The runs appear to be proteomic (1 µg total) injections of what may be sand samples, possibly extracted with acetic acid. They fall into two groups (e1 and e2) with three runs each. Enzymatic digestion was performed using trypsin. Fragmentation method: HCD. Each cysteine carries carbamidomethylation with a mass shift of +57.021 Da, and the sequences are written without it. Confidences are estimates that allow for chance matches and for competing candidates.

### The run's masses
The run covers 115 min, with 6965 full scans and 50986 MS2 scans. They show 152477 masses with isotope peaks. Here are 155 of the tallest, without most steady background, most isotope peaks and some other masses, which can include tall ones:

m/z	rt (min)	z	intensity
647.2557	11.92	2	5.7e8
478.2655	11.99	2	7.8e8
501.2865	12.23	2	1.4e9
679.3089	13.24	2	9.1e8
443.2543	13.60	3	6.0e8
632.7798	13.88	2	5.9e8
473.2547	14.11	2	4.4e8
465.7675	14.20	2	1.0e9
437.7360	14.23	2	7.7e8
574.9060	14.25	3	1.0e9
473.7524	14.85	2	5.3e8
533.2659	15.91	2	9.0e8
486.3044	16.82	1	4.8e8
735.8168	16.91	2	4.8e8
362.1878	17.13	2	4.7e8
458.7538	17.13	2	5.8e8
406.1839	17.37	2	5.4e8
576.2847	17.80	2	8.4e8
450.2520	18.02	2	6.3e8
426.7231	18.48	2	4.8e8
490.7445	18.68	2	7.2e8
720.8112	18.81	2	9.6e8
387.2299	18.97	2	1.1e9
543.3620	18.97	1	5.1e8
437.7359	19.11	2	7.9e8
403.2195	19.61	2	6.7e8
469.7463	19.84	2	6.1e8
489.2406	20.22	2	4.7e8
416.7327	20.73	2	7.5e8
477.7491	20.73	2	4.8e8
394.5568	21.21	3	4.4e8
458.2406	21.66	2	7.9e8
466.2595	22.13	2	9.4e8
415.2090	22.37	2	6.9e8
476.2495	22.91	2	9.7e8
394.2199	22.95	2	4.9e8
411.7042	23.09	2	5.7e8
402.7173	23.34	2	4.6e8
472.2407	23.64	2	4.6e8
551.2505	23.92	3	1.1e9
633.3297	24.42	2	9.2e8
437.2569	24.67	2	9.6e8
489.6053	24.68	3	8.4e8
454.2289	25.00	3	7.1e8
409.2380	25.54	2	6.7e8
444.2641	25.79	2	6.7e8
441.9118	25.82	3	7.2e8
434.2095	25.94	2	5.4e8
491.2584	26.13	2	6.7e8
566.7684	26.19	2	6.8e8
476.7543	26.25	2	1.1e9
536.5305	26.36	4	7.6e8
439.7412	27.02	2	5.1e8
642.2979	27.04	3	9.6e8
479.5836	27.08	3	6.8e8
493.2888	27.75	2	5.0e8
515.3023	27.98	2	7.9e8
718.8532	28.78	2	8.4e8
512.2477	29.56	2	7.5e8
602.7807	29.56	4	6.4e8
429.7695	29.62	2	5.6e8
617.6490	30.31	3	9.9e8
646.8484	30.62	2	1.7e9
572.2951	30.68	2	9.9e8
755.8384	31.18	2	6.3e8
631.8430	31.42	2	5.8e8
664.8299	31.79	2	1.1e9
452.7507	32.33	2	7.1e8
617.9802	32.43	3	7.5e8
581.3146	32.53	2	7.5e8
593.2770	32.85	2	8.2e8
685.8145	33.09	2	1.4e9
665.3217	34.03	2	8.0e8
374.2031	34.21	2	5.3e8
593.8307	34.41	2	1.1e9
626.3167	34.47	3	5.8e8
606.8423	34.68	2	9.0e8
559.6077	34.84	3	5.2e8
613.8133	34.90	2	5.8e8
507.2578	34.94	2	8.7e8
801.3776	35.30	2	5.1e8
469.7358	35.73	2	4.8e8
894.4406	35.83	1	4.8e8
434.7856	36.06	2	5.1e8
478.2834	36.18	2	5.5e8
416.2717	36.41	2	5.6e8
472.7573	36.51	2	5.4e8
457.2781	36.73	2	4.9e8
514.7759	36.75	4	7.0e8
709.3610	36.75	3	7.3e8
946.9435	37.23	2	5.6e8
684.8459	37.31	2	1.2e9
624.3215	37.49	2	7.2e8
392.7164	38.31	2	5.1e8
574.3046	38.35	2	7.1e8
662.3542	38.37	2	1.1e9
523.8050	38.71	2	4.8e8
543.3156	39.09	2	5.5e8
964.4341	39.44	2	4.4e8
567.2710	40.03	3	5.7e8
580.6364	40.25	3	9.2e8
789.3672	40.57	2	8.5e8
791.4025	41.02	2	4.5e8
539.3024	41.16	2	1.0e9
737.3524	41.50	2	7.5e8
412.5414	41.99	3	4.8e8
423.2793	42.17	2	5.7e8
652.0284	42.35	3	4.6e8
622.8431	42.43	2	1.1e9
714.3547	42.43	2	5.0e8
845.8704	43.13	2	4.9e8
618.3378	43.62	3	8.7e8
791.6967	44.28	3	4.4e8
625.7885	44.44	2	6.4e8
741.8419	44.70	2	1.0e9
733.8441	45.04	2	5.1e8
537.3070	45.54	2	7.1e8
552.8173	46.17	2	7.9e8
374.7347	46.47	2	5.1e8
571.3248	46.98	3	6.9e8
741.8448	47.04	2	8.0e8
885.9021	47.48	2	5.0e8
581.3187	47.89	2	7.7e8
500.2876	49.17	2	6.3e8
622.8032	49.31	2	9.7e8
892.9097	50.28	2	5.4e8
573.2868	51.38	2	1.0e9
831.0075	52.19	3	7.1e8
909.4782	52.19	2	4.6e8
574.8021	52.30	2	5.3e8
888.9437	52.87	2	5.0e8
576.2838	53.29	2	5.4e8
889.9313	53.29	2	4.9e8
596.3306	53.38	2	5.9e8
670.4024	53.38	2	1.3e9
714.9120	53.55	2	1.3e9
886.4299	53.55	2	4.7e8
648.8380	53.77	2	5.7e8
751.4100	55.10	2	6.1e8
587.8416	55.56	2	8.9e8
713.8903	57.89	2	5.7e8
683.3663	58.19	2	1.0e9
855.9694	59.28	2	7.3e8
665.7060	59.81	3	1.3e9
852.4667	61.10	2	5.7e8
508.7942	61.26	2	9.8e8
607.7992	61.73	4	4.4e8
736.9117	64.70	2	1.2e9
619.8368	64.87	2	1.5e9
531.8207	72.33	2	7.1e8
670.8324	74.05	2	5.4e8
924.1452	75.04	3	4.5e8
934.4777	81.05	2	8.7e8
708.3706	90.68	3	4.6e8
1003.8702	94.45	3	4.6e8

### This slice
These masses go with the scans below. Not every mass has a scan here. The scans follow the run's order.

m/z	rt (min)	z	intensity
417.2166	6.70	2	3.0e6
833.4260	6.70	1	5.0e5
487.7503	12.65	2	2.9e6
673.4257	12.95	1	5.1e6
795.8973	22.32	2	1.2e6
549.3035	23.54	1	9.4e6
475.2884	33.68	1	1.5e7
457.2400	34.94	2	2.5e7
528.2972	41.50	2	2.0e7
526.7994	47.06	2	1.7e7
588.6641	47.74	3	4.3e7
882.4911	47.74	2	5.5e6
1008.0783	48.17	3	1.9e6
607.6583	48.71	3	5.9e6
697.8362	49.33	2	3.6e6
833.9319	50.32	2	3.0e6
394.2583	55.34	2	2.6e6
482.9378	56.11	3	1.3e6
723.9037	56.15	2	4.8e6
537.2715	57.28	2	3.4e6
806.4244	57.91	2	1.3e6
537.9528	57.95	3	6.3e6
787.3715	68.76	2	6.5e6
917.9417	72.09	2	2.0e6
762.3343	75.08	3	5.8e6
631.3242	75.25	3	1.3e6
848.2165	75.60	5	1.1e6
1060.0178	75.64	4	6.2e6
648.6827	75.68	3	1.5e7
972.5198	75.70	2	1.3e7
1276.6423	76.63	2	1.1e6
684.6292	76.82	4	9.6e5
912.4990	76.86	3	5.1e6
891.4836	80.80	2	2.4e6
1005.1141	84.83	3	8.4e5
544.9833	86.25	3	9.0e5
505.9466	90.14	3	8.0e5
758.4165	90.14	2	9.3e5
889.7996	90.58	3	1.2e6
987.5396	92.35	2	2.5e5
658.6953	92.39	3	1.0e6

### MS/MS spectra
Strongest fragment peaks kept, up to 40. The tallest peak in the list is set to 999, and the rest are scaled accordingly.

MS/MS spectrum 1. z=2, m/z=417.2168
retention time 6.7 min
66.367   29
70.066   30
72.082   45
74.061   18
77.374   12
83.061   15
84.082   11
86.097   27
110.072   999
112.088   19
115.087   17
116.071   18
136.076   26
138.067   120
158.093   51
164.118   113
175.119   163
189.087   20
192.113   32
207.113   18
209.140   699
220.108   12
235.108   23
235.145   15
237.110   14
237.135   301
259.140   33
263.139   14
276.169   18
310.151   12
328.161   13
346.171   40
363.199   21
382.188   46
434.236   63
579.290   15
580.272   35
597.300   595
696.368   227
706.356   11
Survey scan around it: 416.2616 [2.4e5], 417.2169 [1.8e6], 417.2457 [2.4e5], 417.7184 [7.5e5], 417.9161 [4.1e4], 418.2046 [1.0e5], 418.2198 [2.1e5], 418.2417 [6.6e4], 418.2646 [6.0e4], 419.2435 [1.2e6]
Suggested sequence: HVYASTR
Est. probability: 0.99
Close rivals: none
Fragment ions: 72.082: V immonium, 74.061: T immonium, 110.072: H immonium, 112.088: R-NH3 immonium, 136.076: Y immonium, 158.093: y1-NH3, 175.119: y1, 189.087: ST internal, 207.113: YA-CO internal, 209.140: a2, 235.108: YA internal, 235.145: VY-CO internal, 237.135: b2, 259.140: y2-NH3, 263.139: VY internal, 276.169: y2, 346.171: y3-NH3, 363.199: y3, 382.188: b3-H2O, 434.236: y4, 579.290: y5-H2O, 580.272: y5-NH3, 597.300: y5, 696.368: y6

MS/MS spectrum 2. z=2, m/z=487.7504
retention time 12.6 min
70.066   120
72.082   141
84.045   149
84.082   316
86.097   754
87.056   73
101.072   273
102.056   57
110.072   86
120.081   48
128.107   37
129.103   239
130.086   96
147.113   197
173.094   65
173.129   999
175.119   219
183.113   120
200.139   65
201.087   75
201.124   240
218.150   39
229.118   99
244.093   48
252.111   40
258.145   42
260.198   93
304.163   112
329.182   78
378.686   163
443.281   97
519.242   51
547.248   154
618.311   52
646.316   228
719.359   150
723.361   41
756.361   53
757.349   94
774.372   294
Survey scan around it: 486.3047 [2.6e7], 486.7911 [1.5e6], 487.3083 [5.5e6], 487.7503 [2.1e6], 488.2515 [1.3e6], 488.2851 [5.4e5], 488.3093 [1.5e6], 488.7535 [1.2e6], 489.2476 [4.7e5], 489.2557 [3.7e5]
Suggested sequence: SIQVNEER
Est. probability: 0.99
Close rivals: none
Fragment ions: 72.082: V immonium, 84.045: E-H2O immonium, 86.097: L/I immonium, 87.056: N immonium, 101.072: Q immonium, 102.056: E immonium, 173.129: a2, 175.119: y1, 183.113: b2-H2O, 201.124: b2, 244.093: NE internal, 304.163: y2, 329.182: b3, 378.686: y6-H2O^2, 547.248: y4, 646.316: y5, 756.361: y6-H2O, 757.349: y6-NH3, 774.372: y6

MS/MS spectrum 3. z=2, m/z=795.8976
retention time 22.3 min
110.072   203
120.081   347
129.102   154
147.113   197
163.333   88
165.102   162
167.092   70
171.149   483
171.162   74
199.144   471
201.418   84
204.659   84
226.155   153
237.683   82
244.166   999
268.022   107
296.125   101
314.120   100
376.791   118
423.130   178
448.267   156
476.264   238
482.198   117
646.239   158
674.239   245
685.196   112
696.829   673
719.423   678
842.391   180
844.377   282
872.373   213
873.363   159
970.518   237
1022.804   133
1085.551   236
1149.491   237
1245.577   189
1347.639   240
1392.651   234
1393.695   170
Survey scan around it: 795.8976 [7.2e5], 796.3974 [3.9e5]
Suggested sequence: VVFCDGGHPALGHPK
Est. probability: 0.99
Close rivals: none
Fragment ions: 110.072: H immonium, 120.081: F immonium, 129.102: y1-H2O, 147.113: y1, 171.149: a2, 199.144: b2, 226.155: y2-H2O, 244.166: y2, 476.264: PALGH internal, 696.829: y13^2, 719.423: y7, 844.377: a8, 872.373: b8, 970.518: y10, 1085.551: y11, 1245.577: y12, 1347.639: b13, 1392.651: y13

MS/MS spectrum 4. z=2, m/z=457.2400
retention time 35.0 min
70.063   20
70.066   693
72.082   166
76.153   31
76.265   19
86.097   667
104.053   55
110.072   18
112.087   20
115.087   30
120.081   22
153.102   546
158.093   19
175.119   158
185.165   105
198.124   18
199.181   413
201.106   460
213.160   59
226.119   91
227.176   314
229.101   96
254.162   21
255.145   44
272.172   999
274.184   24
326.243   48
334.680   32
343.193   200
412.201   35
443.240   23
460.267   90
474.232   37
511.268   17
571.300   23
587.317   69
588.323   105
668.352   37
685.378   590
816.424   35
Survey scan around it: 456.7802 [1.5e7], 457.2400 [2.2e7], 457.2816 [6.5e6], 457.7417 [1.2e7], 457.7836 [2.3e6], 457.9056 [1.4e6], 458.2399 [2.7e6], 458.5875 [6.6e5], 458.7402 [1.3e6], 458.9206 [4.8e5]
Suggested sequence: PMPQWVR
Est. probability: 0.99
Close rivals: none
Fragment ions: 70.066: P immonium, 72.082: V immonium, 104.053: M immonium, 112.087: R-NH3 immonium, 158.093: y1-NH3, 175.119: y1, 198.124: PQ-CO internal, 201.106: a2, 226.119: PQ internal, 229.101: b2, 334.680: y5-NH3^2, 343.193: y5^2, 412.201: PQW internal, 443.240: y3-NH3, 460.267: y3, 511.268: PQWV internal, 571.300: y4-NH3, 588.323: y4, 668.352: y5-NH3, 685.378: y5, 816.424: y6

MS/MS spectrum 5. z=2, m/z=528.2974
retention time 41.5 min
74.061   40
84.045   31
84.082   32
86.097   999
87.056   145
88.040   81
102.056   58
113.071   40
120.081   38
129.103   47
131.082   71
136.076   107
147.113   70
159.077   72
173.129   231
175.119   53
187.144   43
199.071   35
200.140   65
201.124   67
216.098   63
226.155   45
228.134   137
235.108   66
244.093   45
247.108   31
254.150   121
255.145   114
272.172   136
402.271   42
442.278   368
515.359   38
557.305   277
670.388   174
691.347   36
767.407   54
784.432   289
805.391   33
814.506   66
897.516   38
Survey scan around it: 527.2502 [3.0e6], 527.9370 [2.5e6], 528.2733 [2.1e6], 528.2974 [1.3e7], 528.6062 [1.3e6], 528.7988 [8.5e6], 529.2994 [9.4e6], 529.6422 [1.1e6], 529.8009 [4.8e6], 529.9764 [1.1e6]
Suggested sequence: GTINLDGLPR
Est. probability: 0.99
Close rivals: none
Fragment ions: 74.061: T immonium, 86.097: L/I immonium, 87.056: N immonium, 88.040: D immonium, 131.082: a2, 159.077: b2, 175.119: y1, 200.140: IN-CO internal, 228.134: IN internal, 254.150: b3-H2O, 255.145: y2-NH3, 272.172: y2, 442.278: y4, 557.305: y5, 670.388: y6, 897.516: y8

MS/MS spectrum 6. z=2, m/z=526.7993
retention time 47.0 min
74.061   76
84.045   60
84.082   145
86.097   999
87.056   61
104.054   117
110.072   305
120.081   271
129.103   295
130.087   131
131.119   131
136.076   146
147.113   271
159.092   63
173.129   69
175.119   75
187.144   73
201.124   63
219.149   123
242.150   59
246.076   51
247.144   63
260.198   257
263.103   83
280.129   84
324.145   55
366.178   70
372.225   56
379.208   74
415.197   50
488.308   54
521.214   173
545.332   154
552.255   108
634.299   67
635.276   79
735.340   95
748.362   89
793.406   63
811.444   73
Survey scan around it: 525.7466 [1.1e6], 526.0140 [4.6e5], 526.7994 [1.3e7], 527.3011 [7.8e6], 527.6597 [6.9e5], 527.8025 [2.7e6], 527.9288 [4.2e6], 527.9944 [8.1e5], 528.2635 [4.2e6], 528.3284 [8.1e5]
Suggested sequence: LQHWLDLK
Est. probability: 0.98
Close rivals: none
Fragment ions: 84.045: Q-NH3 immonium, 84.082: K-NH3 immonium, 86.097: L/I immonium, 110.072: H immonium, 129.103: y1-H2O, 130.087: y1-NH3, 147.113: y1, 159.092: W immonium, 242.150: b2, 260.198: y2, 324.145: HW internal, 379.208: b3, 415.197: WLD internal, 488.308: y4, 552.255: HWLD internal, 793.406: b6, 811.444: y6

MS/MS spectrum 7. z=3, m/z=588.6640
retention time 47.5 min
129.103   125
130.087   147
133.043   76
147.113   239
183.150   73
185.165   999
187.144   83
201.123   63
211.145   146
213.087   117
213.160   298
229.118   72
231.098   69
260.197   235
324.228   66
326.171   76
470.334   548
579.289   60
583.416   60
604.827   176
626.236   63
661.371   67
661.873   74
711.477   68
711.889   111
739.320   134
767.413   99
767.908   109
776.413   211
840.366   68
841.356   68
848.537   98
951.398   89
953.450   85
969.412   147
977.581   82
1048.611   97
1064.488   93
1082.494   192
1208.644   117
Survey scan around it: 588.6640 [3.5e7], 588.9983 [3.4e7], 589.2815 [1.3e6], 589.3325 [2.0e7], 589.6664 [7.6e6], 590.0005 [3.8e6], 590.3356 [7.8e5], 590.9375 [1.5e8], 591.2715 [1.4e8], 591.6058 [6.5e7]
Suggested sequence: LVETLCAEHQIPLIK
Est. probability: 0.99
Close rivals: none
Fragment ions: 129.103: y1-H2O, 130.087: y1-NH3, 133.043: C(cam) immonium, 147.113: y1, 183.150: IP-CO internal, 185.165: a2, 187.144: y3^2, 201.123: VE-CO internal, 211.145: IP internal, 213.087: ET-H2O internal, 213.160: b2, 229.118: VE internal, 231.098: ET internal, 260.197: y2, 324.228: IPL internal, 470.334: y4, 583.416: y5, 604.827: y10^2, 661.371: y11^2, 661.873: y11^2 13C, 711.477: y6, 711.889: y12^2, 767.413: y13-H2O^2, 767.908: y13-NH3^2, 776.413: y13^2, 848.537: y7, 977.581: y8, 1048.611: y9, 1208.644: y10

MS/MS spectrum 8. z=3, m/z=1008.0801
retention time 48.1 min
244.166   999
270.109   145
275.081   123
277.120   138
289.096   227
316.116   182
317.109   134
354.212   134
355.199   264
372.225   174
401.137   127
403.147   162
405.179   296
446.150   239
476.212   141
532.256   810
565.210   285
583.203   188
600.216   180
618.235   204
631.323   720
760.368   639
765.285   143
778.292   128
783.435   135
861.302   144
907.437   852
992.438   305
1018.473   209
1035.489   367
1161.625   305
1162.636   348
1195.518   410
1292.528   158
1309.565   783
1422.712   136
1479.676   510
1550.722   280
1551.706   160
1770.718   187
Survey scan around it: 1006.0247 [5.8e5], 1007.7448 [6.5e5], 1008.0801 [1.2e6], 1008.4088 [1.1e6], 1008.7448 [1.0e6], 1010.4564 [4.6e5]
Suggested sequence: NSDEATCTCPDGYAGLNCQFEVCQPK via the M+1 peak
Est. probability: 0.99
Close rivals: none
Fragment ions: 244.166: y2, 270.109: PDG internal, 275.081: NC internal, 277.120: FE internal, 289.096: CQ internal, 316.116: DEA internal, 317.109: b3, 354.212: y3-H2O, 355.199: y3-NH3, 372.225: y3, 403.147: SDEA internal, 405.179: QFE internal, 446.150: b4, 532.256: y4, 565.210: CQFE internal, 618.235: b6, 631.323: y5, 760.368: y6, 861.302: b8-H2O, 907.437: y7, 1018.473: y8-NH3, 1035.489: y8, 1195.518: y9, 1292.528: y10-NH3, 1309.565: y10, 1479.676: y12, 1550.722: y13

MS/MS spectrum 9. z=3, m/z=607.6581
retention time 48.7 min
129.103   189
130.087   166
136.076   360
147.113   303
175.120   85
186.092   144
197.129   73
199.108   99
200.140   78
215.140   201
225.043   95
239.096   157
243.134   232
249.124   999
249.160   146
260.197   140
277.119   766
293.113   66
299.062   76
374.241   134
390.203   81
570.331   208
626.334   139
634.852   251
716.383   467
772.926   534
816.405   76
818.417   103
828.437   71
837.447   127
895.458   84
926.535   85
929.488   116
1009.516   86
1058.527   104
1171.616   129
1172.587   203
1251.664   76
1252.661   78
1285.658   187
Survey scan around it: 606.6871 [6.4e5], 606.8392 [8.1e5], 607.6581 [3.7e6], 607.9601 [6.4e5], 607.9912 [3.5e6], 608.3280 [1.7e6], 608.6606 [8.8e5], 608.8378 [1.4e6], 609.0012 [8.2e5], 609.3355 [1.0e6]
Suggested sequence: FELYEGRPVNIENIK
Est. probability: 0.99
Close rivals: none
Fragment ions: 129.103: y1-H2O, 130.087: y1-NH3, 136.076: Y immonium, 147.113: y1, 197.129: PV internal, 215.140: EL-CO internal, 243.134: EL internal, 249.124: a2, 260.197: y2, 277.119: b2, 293.113: YE internal, 374.241: y3, 390.203: b3, 570.331: y10^2, 626.334: y11-NH3^2, 634.852: y11^2, 716.383: y12^2, 772.926: y13^2, 828.437: y14-H2O^2, 837.447: y14^2, 926.535: y8, 1251.664: y11-NH3, 1252.661: y11-NH3 13C

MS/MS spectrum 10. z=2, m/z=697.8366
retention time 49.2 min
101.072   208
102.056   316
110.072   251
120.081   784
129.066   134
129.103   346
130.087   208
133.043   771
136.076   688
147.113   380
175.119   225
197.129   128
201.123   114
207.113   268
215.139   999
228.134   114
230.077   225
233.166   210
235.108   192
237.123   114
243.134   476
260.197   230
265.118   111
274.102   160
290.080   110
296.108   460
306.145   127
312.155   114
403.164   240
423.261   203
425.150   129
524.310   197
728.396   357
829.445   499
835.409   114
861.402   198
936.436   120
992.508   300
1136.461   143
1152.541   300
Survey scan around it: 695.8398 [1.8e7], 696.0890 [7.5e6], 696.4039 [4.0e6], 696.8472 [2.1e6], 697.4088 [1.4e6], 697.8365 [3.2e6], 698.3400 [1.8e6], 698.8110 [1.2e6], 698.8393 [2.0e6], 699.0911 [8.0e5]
Suggested sequence: LECYTGFTYLK
Est. probability: 0.99
Close rivals: none
Fragment ions: 102.056: E immonium, 120.081: F immonium, 129.103: y1-H2O, 130.087: y1-NH3, 133.043: C(cam) immonium, 136.076: Y immonium, 147.113: y1, 215.139: a2, 237.123: YT-CO internal, 243.134: b2, 260.197: y2, 265.118: YT internal, 290.080: EC internal, 306.145: TGF internal, 403.164: b3, 423.261: y3, 425.150: CYT internal, 524.310: y4, 728.396: y6, 829.445: y7, 992.508: y8, 1152.541: y9

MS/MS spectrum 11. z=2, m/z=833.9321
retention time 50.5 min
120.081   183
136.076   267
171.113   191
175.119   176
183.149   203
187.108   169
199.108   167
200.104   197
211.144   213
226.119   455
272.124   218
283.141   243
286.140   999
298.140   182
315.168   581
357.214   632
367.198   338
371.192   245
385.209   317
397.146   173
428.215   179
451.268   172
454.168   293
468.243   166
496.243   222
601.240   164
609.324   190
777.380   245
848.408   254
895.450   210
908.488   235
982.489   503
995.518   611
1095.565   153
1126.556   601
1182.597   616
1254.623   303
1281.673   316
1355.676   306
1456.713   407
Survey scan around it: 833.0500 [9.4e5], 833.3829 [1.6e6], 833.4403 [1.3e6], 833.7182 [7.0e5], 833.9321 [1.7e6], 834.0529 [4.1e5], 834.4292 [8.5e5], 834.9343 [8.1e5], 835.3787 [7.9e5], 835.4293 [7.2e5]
Suggested sequence: LPTTQMSSQLEYLR
Est. probability: 0.99
Close rivals: none
Fragment ions: 136.076: Y immonium, 175.119: y1, 183.149: a2, 211.144: b2, 371.192: QLE internal, 428.215: PTTQ internal, 451.268: y3, 777.380: y13^2, 908.488: y7, 995.518: y8, 1126.556: y9, 1254.623: y10, 1355.676: y11, 1456.713: y12

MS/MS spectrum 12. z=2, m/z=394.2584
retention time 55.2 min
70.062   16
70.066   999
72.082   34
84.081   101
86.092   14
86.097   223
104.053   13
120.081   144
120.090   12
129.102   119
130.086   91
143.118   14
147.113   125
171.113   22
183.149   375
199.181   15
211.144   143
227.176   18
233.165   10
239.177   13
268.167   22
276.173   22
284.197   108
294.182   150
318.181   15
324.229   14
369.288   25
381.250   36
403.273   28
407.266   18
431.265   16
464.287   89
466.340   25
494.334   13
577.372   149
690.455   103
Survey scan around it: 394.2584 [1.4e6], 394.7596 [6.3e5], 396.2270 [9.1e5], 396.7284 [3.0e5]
Suggested sequence: PLLGLFK
Est. probability: 0.99
Close rivals: none
Fragment ions: 70.066: P immonium, 84.081: K-NH3 immonium, 86.097: L/I immonium, 120.081: F immonium, 129.102: y1-H2O, 130.086: y1-NH3, 143.118: LG-CO internal, 147.113: y1, 171.113: LG internal, 183.149: a2, 199.181: LL-CO internal, 211.144: b2, 227.176: LL internal, 276.173: y2-H2O, 284.197: LLG internal, 294.182: y2, 318.181: GLF internal, 324.229: b3, 381.250: b4, 407.266: y3, 431.265: LGLF internal, 464.287: y4, 466.340: a5, 494.334: b5, 577.372: y5, 690.455: y6

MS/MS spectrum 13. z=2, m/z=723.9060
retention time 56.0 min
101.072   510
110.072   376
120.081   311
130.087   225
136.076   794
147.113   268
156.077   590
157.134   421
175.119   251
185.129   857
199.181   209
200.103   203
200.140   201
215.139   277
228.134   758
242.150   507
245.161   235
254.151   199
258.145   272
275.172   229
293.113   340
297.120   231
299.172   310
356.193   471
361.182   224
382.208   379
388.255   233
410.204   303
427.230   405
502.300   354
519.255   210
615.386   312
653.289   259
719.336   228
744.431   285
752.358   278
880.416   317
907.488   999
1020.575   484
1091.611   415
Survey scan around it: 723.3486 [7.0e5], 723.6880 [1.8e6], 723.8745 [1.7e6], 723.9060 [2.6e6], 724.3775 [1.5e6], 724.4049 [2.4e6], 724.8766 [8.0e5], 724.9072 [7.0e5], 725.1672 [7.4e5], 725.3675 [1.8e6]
Suggested sequence: GGLQAIYELNLQK
Est. probability: 0.99
Close rivals: none
Fragment ions: 101.072: Q immonium, 130.087: y1-NH3, 136.076: Y immonium, 147.113: y1, 157.134: AI-CO internal, 185.129: AI internal, 200.103: QA internal, 200.140: a3, 228.134: b3, 242.150: LQ internal, 258.145: y2-NH3, 275.172: y2, 293.113: YE internal, 299.172: GLQ internal, 356.193: b4, 388.255: y3, 410.204: b5-NH3, 427.230: b5, 502.300: y4, 615.386: y5, 744.431: y6, 907.488: y7, 1020.575: y8, 1091.611: y9

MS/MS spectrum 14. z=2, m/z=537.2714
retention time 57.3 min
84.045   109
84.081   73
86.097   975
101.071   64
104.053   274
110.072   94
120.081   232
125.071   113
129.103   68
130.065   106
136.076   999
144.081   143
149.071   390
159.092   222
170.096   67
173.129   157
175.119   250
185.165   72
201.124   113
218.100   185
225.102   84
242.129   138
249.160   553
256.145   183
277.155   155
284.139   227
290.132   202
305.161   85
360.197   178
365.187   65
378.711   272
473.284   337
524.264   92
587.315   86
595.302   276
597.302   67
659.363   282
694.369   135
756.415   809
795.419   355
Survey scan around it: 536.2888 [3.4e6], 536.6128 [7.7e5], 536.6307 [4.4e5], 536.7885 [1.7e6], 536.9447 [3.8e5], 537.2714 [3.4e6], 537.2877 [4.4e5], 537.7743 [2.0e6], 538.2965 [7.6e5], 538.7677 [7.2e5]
Suggested sequence: WMPWLANR
Est. probability: 0.99
Close rivals: none
Fragment ions: 86.097: L/I immonium, 104.053: M immonium, 159.092: W immonium, 175.119: y1, 256.145: PW-CO internal, 284.139: PW internal, 290.132: a2, 360.197: y3, 378.711: y6^2, 473.284: y4, 659.363: y5, 756.415: y6
Likely interfering peptide: YLTVAAMFR (2+, m/z 536.29): 277.155: b2, 524.264: y4, 595.302: y5, 694.369: y6, 795.419: y7

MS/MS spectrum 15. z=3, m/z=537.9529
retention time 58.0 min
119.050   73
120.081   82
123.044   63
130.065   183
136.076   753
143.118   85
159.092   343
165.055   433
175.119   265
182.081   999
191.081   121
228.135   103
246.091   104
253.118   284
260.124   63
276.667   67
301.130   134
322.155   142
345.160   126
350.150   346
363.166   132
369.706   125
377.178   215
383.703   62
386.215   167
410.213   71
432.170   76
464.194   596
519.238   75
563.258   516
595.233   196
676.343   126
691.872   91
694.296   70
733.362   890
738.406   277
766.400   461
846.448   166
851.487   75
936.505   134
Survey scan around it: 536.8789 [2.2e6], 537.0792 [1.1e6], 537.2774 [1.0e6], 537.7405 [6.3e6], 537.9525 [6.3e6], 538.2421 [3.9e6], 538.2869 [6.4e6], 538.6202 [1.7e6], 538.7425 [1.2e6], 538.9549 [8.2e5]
Suggested sequence: TQRPPWIGLWSDR
Est. probability: 0.99
Close rivals: none
Fragment ions: 159.092: W immonium, 175.119: y1, 377.178: y3, 383.703: b6^2, 386.215: b3, 563.258: y4, 676.343: y5, 691.872: y11^2, 733.362: y6, 738.406: a6, 766.400: b6, 846.448: y7, 936.505: b8

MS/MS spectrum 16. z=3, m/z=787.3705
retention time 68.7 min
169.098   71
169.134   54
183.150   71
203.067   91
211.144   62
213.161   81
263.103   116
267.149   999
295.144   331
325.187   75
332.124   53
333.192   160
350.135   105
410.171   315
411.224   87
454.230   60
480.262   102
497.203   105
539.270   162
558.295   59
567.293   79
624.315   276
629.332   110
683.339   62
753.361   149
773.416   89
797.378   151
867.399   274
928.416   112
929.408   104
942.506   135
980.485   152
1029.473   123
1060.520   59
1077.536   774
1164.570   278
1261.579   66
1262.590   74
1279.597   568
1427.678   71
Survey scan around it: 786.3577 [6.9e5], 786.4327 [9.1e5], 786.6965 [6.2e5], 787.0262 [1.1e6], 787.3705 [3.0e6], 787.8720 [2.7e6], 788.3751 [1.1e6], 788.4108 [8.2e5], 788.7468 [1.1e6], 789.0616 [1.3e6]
Suggested sequence: unidentified
Several fragments fit a peptide of similar m/z: FFDSPLNEGSFWK (2+, m/z 787.37): 295.144: b2, 333.192: y2, 410.171: b3, 480.262: y3, 497.203: b4, 567.293: y4, 624.315: y5, 753.361: y6, 867.399: y7, 980.485: y8, 1077.536: y9, 1164.570: y10, 1279.597: y11

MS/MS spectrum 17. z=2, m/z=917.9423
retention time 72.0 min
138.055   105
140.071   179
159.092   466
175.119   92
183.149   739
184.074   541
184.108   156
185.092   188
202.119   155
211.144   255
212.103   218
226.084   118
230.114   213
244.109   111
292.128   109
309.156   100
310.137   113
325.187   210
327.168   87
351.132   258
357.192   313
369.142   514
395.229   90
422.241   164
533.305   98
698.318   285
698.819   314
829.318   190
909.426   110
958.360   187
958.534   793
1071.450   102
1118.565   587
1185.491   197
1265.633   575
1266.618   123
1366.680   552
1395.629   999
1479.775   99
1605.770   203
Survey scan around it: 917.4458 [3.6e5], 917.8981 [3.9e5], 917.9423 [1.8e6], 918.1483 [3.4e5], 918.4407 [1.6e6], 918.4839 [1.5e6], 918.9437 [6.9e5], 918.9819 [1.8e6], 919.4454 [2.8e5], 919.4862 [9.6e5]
Suggested sequence: none found
Several fragments fit a peptide of similar m/z: LGWLTFCPTNLGTTVR (2+, m/z 918.48): 175.119: y1, 357.192: b3, 533.305: y5, 958.534: y9, 1118.565: y10, 1265.633: y11, 1366.680: y12

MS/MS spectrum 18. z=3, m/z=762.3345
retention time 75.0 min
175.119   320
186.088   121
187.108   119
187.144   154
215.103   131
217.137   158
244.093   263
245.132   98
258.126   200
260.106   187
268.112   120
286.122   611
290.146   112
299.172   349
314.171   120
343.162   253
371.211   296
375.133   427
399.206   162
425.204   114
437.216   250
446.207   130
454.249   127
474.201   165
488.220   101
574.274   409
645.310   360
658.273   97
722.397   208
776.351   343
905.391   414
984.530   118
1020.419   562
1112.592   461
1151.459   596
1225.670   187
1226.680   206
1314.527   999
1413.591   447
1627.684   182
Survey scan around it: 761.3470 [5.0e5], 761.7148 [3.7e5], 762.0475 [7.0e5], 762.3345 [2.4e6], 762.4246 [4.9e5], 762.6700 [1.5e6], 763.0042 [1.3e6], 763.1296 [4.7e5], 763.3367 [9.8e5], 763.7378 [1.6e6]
Suggested sequence: GPMLMQDVVYMDEMAHFDR
Est. probability: 0.99
Close rivals: none
Fragment ions: 175.119: y1, 187.108: DV-CO internal, 215.103: DV internal, 217.137: ML-CO internal, 244.093: QD internal, 245.132: ML internal, 258.126: a3, 260.106: MQ internal, 268.112: b3-H2O, 286.122: b3, 290.146: y2, 314.171: DVV internal, 343.162: QDV internal, 371.211: a4, 375.133: MQD internal, 399.206: b4, 437.216: y3, 474.201: MQDV internal, 488.220: LMQD internal, 574.274: y4, 645.310: y5, 776.351: y6, 905.391: y7, 1020.419: y8, 1151.459: y9, 1314.527: y10, 1413.591: y11, 1627.684: y13

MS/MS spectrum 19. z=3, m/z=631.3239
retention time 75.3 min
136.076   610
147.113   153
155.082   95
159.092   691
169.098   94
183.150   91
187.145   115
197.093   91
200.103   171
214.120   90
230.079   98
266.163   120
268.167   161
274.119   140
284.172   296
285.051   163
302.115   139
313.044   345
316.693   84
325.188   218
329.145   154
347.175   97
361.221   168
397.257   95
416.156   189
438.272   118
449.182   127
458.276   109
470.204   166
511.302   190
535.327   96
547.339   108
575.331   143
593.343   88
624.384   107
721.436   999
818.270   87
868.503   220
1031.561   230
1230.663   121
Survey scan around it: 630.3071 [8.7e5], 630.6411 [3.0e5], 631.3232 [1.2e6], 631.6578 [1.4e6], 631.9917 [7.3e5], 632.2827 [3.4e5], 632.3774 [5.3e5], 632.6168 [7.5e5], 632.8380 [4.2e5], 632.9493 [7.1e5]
Suggested sequence: VNDWFAQYFPINLHK
Est. probability: 0.99
Close rivals: none
Fragment ions: 136.076: Y immonium, 147.113: y1, 159.092: W immonium, 197.093: b2-NH3, 200.103: AQ internal, 214.120: b2, 230.079: ND internal, 266.163: y2-H2O, 274.119: DW-CO internal, 284.172: y2, 302.115: DW internal, 325.188: PIN internal, 329.145: b3, 361.221: y6^2, 397.257: y3, 416.156: NDW internal, 438.272: PINL internal, 449.182: DWF internal, 511.302: y4, 575.331: PINLH internal, 624.384: y5, 721.436: y6, 868.503: y7, 1031.561: y8, 1230.663: y10

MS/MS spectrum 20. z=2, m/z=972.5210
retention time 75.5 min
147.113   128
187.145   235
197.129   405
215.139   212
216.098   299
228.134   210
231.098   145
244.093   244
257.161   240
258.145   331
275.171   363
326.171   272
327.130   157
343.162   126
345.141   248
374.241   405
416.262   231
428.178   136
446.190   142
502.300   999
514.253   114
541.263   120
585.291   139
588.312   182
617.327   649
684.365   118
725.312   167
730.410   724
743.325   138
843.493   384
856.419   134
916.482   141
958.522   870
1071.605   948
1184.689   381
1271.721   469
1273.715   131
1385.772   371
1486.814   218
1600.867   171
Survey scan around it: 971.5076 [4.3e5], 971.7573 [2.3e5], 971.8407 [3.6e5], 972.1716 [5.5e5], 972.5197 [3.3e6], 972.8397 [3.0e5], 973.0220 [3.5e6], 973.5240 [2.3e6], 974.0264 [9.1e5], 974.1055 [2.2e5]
Suggested sequence: ITENTNSLLDILDGAVQK
Est. probability: 0.99
Close rivals: none
Fragment ions: 147.113: y1, 187.145: a2, 197.129: b2-H2O, 215.139: b2, 216.098: NT internal, 228.134: VQ internal, 231.098: TE internal, 244.093: EN internal, 257.161: y2-H2O, 258.145: y2-NH3, 275.171: y2, 326.171: b3-H2O, 327.130: TEN-H2O internal, 343.162: DGAV internal, 345.141: TEN internal, 374.241: y3, 446.190: TENT internal, 502.300: y5, 541.263: b5-H2O, 617.327: y6, 730.410: y7, 743.325: b7-NH3, 843.493: y8, 958.522: y9, 1071.605: y10, 1184.689: y11, 1271.721: y12, 1385.772: y13, 1486.814: y14, 1600.867: y15

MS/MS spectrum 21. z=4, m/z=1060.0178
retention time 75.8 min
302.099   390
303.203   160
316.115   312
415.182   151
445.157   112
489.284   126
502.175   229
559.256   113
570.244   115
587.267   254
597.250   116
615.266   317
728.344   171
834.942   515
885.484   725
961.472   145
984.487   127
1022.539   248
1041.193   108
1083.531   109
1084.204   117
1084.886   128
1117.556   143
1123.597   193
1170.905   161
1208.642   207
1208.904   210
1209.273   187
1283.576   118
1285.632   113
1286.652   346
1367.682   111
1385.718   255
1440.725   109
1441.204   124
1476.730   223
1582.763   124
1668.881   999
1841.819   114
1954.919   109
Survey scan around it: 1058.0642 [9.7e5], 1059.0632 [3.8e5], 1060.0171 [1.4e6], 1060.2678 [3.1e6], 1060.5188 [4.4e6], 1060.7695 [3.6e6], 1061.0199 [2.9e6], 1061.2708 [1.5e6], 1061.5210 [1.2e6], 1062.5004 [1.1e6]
Suggested sequence: AEDEGILCVEGIAGGPVHIDYNCVPSVVYTHPEVAWVGK
Est. probability: 0.90
Close rivals: none
Fragment ions: 302.099: DEG internal, 303.203: y3, 316.115: b3, 415.182: DEGI internal, 445.157: b4, 489.284: y4, 502.175: b5, 587.267: a6, 597.250: b6-H2O, 615.266: b6, 728.344: b7, 834.942: y15^2, 885.484: y8, 984.487: y27^3, 1022.539: y9, 1041.193: y29^3, 1084.204: y30^3, 1123.597: y10, 1285.632: y22^2, 1286.652: y11, 1385.718: y12, 1440.725: y26^2, 1668.881: y15

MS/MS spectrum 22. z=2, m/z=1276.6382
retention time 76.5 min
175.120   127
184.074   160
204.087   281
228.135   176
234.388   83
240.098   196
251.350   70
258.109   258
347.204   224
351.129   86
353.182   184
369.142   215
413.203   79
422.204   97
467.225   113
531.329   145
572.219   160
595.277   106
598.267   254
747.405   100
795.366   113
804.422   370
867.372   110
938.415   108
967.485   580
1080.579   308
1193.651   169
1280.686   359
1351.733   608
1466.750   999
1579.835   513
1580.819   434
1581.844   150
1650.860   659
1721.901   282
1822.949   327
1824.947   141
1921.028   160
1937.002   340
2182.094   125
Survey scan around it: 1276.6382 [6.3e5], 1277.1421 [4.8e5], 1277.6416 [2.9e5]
Suggested sequence: EQLNMNTAAIDASLIYGSEAITAR
Est. probability: 0.99
Close rivals: none
Fragment ions: 175.120: y1, 228.135: LN internal, 240.098: b2-H2O, 258.109: b2, 347.204: y3, 353.182: b3-H2O, 467.225: b4-H2O, 531.329: y5, 598.267: b5-H2O, 747.405: y7, 804.422: y8, 967.485: y9, 1080.579: y10, 1193.651: y11, 1280.686: y12, 1351.733: y13, 1466.750: y14, 1579.835: y15, 1650.860: y16, 1721.901: y17, 1822.949: y18, 1937.002: y19, 2182.094: y21

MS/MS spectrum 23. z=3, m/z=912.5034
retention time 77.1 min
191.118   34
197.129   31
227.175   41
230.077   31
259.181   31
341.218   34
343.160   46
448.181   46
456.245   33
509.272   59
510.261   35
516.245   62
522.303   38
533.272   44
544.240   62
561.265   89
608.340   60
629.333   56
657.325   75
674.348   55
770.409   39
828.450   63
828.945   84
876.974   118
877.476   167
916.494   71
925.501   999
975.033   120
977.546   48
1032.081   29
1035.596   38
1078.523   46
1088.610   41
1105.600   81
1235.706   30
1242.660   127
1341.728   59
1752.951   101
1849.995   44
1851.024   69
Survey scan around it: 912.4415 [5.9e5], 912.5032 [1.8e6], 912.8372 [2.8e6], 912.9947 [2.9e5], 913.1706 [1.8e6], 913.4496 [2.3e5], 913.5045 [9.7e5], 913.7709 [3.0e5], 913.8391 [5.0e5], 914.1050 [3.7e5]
Suggested sequence: AFDNLLIVPPGSGIVHQVNLEYLAR
Est. probability: 0.99
Close rivals: none
Fragment ions: 191.118: a2, 197.129: VP internal, 227.175: LL internal, 230.077: DN internal, 341.218: NLL internal, 343.160: DNL internal, 448.181: b4, 456.245: DNLL internal, 509.272: PPGSGI internal, 522.303: y4, 533.272: a5, 544.240: b5-NH3, 561.265: b5, 657.325: b6-NH3, 674.348: b6, 770.409: b7-NH3, 828.450: y15^2, 828.945: y15^2 13C, 876.974: y16^2, 877.476: y16^2 13C, 916.494: y17-H2O^2, 925.501: y17^2, 975.033: y18^2, 977.546: y8, 1105.600: y9, 1242.660: y10, 1341.728: y11, 1752.951: y16, 1849.995: y17

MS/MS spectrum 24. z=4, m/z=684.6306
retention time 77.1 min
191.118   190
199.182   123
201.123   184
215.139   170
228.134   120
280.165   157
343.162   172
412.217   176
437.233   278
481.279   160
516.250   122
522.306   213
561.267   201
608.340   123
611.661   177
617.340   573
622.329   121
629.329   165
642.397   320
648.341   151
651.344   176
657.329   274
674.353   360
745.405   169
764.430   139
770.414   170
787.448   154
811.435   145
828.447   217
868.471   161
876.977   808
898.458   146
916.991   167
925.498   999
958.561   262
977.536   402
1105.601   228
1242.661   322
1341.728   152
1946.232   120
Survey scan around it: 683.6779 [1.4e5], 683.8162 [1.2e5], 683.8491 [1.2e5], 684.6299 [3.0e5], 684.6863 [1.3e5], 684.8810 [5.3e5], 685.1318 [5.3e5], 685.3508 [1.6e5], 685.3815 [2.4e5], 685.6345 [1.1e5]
The same neutral mass as scan 23, at another charge and at about the same time. The peaks in common include scan 23's y4, y8, y9, y10, y11, y15^2, y16^2 and y17^2.
Suggested sequence: AFDNLLIVPPGSGIVHQVNLEYLAR
Est. probability: 0.99
Close rivals: none
Fragment ions: 191.118: a2, 228.134: NL internal, 343.162: DNL internal, 412.217: PGSGI internal, 522.306: y4, 561.267: b5, 617.340: y17^3, 651.344: y5, 657.329: b6-NH3, 674.353: b6, 764.430: y6, 770.414: b7-NH3, 828.447: y15^2, 868.471: y16-NH3^2, 876.977: y16^2, 916.991: y17-NH3^2, 925.498: y17^2, 977.536: y8, 1105.601: y9, 1242.661: y10, 1341.728: y11

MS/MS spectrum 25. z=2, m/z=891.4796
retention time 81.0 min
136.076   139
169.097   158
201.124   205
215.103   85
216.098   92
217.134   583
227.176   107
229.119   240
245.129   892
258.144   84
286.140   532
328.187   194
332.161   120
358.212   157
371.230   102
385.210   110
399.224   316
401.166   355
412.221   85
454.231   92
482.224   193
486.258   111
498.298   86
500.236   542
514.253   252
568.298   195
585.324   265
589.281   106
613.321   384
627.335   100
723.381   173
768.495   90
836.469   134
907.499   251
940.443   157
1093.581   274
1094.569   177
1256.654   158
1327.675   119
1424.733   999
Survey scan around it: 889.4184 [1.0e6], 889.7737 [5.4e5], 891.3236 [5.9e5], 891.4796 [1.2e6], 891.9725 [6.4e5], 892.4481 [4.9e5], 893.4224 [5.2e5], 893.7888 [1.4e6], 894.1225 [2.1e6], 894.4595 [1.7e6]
Suggested sequence: PFLPAYWALGYQLSR
Est. probability: 0.90
Close rivals: none
Fragment ions: 136.076: Y immonium, 169.097: PA internal, 201.124: LS internal, 217.134: a2, 245.129: b2, 332.161: PAY internal, 358.212: b3, 589.281: PAYWA internal, 723.381: y6, 836.469: y7, 907.499: y8, 1093.581: y9, 1256.654: y10, 1327.675: y11, 1424.733: y12

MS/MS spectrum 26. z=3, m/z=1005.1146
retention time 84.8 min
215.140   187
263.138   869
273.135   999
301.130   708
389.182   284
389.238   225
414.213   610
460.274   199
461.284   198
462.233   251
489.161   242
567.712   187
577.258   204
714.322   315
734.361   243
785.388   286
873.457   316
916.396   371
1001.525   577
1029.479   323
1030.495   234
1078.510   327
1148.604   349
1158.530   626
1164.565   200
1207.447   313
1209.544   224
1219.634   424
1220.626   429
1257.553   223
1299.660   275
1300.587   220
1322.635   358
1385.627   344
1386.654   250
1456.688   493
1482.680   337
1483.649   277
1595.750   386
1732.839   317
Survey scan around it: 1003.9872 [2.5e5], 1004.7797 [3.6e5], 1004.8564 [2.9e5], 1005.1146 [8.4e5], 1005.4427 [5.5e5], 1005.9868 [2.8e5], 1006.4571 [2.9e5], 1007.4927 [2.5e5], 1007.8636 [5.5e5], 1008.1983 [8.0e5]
Suggested sequence: NWLSGDNDACFYLAQVEIAMHDEASR via the M+1 peak
Est. probability: 0.75
Close rivals: NWLSGDN(deam)DACFYLAQVEIAMHDEASR [0.10]
Fragment ions under the best match: 273.135: a2, 301.130: b2, 414.213: b3, 462.233: y4, 577.258: y5, 714.322: y6, 785.388: y14^2, 916.396: y8, 1029.479: y9, 1158.530: y10, 1209.544: b21-H2O^2, 1456.688: y13, 1732.839: y15

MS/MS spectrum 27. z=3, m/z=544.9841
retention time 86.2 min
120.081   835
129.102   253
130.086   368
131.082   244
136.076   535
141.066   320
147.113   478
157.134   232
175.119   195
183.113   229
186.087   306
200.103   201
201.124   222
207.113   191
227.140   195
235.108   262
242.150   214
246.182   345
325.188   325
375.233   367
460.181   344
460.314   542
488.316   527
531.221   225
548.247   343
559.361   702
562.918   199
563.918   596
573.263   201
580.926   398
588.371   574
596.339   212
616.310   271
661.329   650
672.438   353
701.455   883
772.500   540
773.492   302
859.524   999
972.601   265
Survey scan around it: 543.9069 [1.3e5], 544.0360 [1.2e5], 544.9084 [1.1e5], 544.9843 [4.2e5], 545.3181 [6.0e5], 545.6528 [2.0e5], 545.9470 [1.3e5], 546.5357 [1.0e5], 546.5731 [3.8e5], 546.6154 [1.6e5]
Suggested sequence: GGAQYALLSALQTLVK
Est. probability: 0.99
Close rivals: none
Fragment ions: 129.102: y1-H2O, 130.086: y1-NH3, 136.076: Y immonium, 147.113: y1, 183.113: LS-H2O internal, 186.087: b3, 200.103: AQ internal, 201.124: LS internal, 207.113: YA-CO internal, 235.108: YA internal, 242.150: LQ internal, 246.182: y2, 460.181: b5-NH3, 460.314: y4, 531.221: b6-NH3, 548.247: b6, 588.371: y5, 661.329: b7, 701.455: y6, 772.500: y7, 859.524: y8, 972.601: y9

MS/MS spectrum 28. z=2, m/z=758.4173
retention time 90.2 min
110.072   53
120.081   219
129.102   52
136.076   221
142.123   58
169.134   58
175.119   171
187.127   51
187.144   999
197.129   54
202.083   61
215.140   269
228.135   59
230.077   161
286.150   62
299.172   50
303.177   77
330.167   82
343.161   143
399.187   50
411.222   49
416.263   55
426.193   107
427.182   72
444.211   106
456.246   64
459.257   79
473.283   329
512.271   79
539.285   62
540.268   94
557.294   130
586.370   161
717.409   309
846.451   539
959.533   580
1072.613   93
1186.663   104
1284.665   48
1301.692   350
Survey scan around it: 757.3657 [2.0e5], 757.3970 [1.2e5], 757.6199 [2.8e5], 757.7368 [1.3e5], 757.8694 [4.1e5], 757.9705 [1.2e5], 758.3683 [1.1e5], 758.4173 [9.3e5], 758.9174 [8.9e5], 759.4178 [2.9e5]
Suggested sequence: TIDNLLEMLGLQR
Est. probability: 0.99
Close rivals: none
Fragment ions: 175.119: y1, 187.144: a2, 197.129: b2-H2O, 202.083: DN-CO internal, 215.140: b2, 228.135: NL internal, 230.077: DN internal, 286.150: y2-NH3, 299.172: GLQ internal, 303.177: y2, 330.167: b3, 343.161: IDN internal, 416.263: y3, 426.193: b4-H2O, 427.182: b4-NH3, 444.211: b4, 456.246: IDNL internal, 473.283: y4, 539.285: b5-H2O, 540.268: b5-NH3, 557.294: b5, 586.370: y5, 717.409: y6, 846.451: y7, 959.533: y8, 1072.613: y9, 1186.663: y10, 1284.665: y11-NH3, 1301.692: y11

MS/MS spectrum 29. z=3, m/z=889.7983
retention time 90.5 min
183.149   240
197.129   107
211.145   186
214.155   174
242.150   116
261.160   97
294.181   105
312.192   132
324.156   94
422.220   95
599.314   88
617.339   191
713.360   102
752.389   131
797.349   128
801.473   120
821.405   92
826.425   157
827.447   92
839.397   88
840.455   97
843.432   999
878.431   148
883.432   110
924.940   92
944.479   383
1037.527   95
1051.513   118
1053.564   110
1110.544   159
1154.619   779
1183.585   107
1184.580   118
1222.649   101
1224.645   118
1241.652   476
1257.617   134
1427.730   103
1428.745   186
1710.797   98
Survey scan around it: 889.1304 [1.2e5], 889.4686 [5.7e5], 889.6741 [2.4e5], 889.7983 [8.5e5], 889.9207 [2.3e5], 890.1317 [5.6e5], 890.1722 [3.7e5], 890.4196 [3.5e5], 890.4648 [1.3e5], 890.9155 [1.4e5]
Suggested sequence: QLPIMGSLVNWWSPLTPESQNIR via the M+1 peak
Est. probability: 0.85
Close rivals: none
Fragment ions: 183.149: LP-CO internal, 211.145: LP internal, 214.155: a2, 242.150: b2, 294.181: PLT-H2O internal, 312.192: PLT internal, 422.220: y7^2, 617.339: y5, 843.432: y7, 944.479: y8, 1154.619: y10, 1241.652: y11, 1427.730: y12, 1428.745: y12 13C

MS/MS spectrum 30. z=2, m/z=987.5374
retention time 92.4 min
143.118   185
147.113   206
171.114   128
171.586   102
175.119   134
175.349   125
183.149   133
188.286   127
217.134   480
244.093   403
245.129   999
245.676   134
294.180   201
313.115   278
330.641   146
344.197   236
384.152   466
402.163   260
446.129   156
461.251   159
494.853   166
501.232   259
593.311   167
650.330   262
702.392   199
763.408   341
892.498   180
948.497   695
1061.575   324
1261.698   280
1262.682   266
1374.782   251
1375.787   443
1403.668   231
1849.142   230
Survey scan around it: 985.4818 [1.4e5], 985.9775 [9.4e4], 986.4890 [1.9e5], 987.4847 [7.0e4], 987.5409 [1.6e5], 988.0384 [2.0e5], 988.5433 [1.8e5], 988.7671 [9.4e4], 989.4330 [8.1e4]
Suggested sequence: DQSAVVLSLLGQLGNNAFK
Est. probability: 0.99
Close rivals: none
Fragment ions: 143.118: AV-CO internal, 147.113: y1, 171.114: AV internal, 244.093: b2, 294.180: y2, 313.115: b3-H2O, 384.152: b4-H2O, 402.163: b4, 461.251: y4-H2O, 501.232: b5, 593.311: y5, 650.330: y6, 763.408: y7, 948.497: y9, 1061.575: y10, 1261.698: y12, 1374.782: y13

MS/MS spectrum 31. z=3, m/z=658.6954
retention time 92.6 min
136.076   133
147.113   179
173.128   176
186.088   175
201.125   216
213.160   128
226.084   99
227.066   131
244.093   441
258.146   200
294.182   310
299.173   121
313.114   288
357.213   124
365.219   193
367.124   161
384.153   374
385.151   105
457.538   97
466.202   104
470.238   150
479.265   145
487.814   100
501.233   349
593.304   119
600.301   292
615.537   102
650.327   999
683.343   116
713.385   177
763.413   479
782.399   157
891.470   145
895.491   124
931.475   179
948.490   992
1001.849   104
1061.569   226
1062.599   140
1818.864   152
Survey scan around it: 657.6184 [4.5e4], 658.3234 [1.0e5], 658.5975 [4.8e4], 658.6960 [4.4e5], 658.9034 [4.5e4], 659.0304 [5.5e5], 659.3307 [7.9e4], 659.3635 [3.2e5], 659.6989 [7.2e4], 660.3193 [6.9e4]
Same neutral mass as scan 30, in a different charge state and at about the same time. Recurring here: that scan's b5, y1, y2, y5, y6, y7, y9 and y10.
Suggested sequence: DQSAVVLSLLGQLGNNAFK
Est. probability: 0.99
Close rivals: none
Fragment ions: 147.113: y1, 173.128: LS-CO internal, 186.088: GQ internal, 201.125: LS internal, 213.160: VL internal, 226.084: b2-H2O, 227.066: b2-NH3, 244.093: b2, 258.146: SAV internal, 294.182: y2, 299.173: LGQ internal, 313.114: b3-H2O, 357.213: SAVV internal, 365.219: y3, 384.153: b4-H2O, 479.265: y4, 501.233: b5, 593.304: y5, 600.301: b6, 650.327: y6, 713.385: b7, 763.413: y7, 782.399: b8-H2O, 891.470: y8, 895.491: b9-H2O, 948.490: y9, 1061.569: y10

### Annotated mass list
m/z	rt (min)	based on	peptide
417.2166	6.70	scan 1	HVYASTR
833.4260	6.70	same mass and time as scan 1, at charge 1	HVYASTR
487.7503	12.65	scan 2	SIQVNEER
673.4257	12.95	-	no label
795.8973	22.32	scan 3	VVFCDGGHPALGHPK
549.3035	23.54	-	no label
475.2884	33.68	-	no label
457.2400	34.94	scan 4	PMPQWVR
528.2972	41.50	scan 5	GTINLDGLPR
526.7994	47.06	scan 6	LQHWLDLK
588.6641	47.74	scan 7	LVETLCAEHQIPLIK
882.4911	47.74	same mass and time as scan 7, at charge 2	LVETLCAEHQIPLIK
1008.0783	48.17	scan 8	NSDEATCTCPDGYAGLNCQFEVCQPK via the M+1 peak
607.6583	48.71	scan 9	FELYEGRPVNIENIK
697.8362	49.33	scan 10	LECYTGFTYLK
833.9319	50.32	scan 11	LPTTQMSSQLEYLR
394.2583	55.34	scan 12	PLLGLFK
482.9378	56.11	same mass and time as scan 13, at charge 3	GGLQAIYELNLQK
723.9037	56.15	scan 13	GGLQAIYELNLQK
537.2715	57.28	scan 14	WMPWLANR
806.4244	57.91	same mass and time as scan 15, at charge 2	TQRPPWIGLWSDR
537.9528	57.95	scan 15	TQRPPWIGLWSDR
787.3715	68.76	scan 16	no label
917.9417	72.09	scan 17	no label
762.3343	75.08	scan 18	GPMLMQDVVYMDEMAHFDR
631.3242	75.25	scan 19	VNDWFAQYFPINLHK
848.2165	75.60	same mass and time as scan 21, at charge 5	AEDEGILCVEGIAGGPVHIDYNCVPSVVYTHPEVAWVGK
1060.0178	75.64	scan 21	AEDEGILCVEGIAGGPVHIDYNCVPSVVYTHPEVAWVGK
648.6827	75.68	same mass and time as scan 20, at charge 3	ITENTNSLLDILDGAVQK
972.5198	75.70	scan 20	ITENTNSLLDILDGAVQK
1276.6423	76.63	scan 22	EQLNMNTAAIDASLIYGSEAITAR
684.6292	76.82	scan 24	AFDNLLIVPPGSGIVHQVNLEYLAR
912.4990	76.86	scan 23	AFDNLLIVPPGSGIVHQVNLEYLAR
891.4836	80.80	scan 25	PFLPAYWALGYQLSR
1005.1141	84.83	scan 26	NWLSGDNDACFYLAQVEIAMHDEASR via the M+1 peak (uncertain)
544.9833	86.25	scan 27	GGAQYALLSALQTLVK
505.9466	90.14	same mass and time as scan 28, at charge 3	TIDNLLEMLGLQR
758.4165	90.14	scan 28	TIDNLLEMLGLQR
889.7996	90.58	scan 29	QLPIMGSLVNWWSPLTPESQNIR via the M+1 peak
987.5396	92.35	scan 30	DQSAVVLSLLGQLGNNAFK
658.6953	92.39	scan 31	DQSAVVLSLLGQLGNNAFK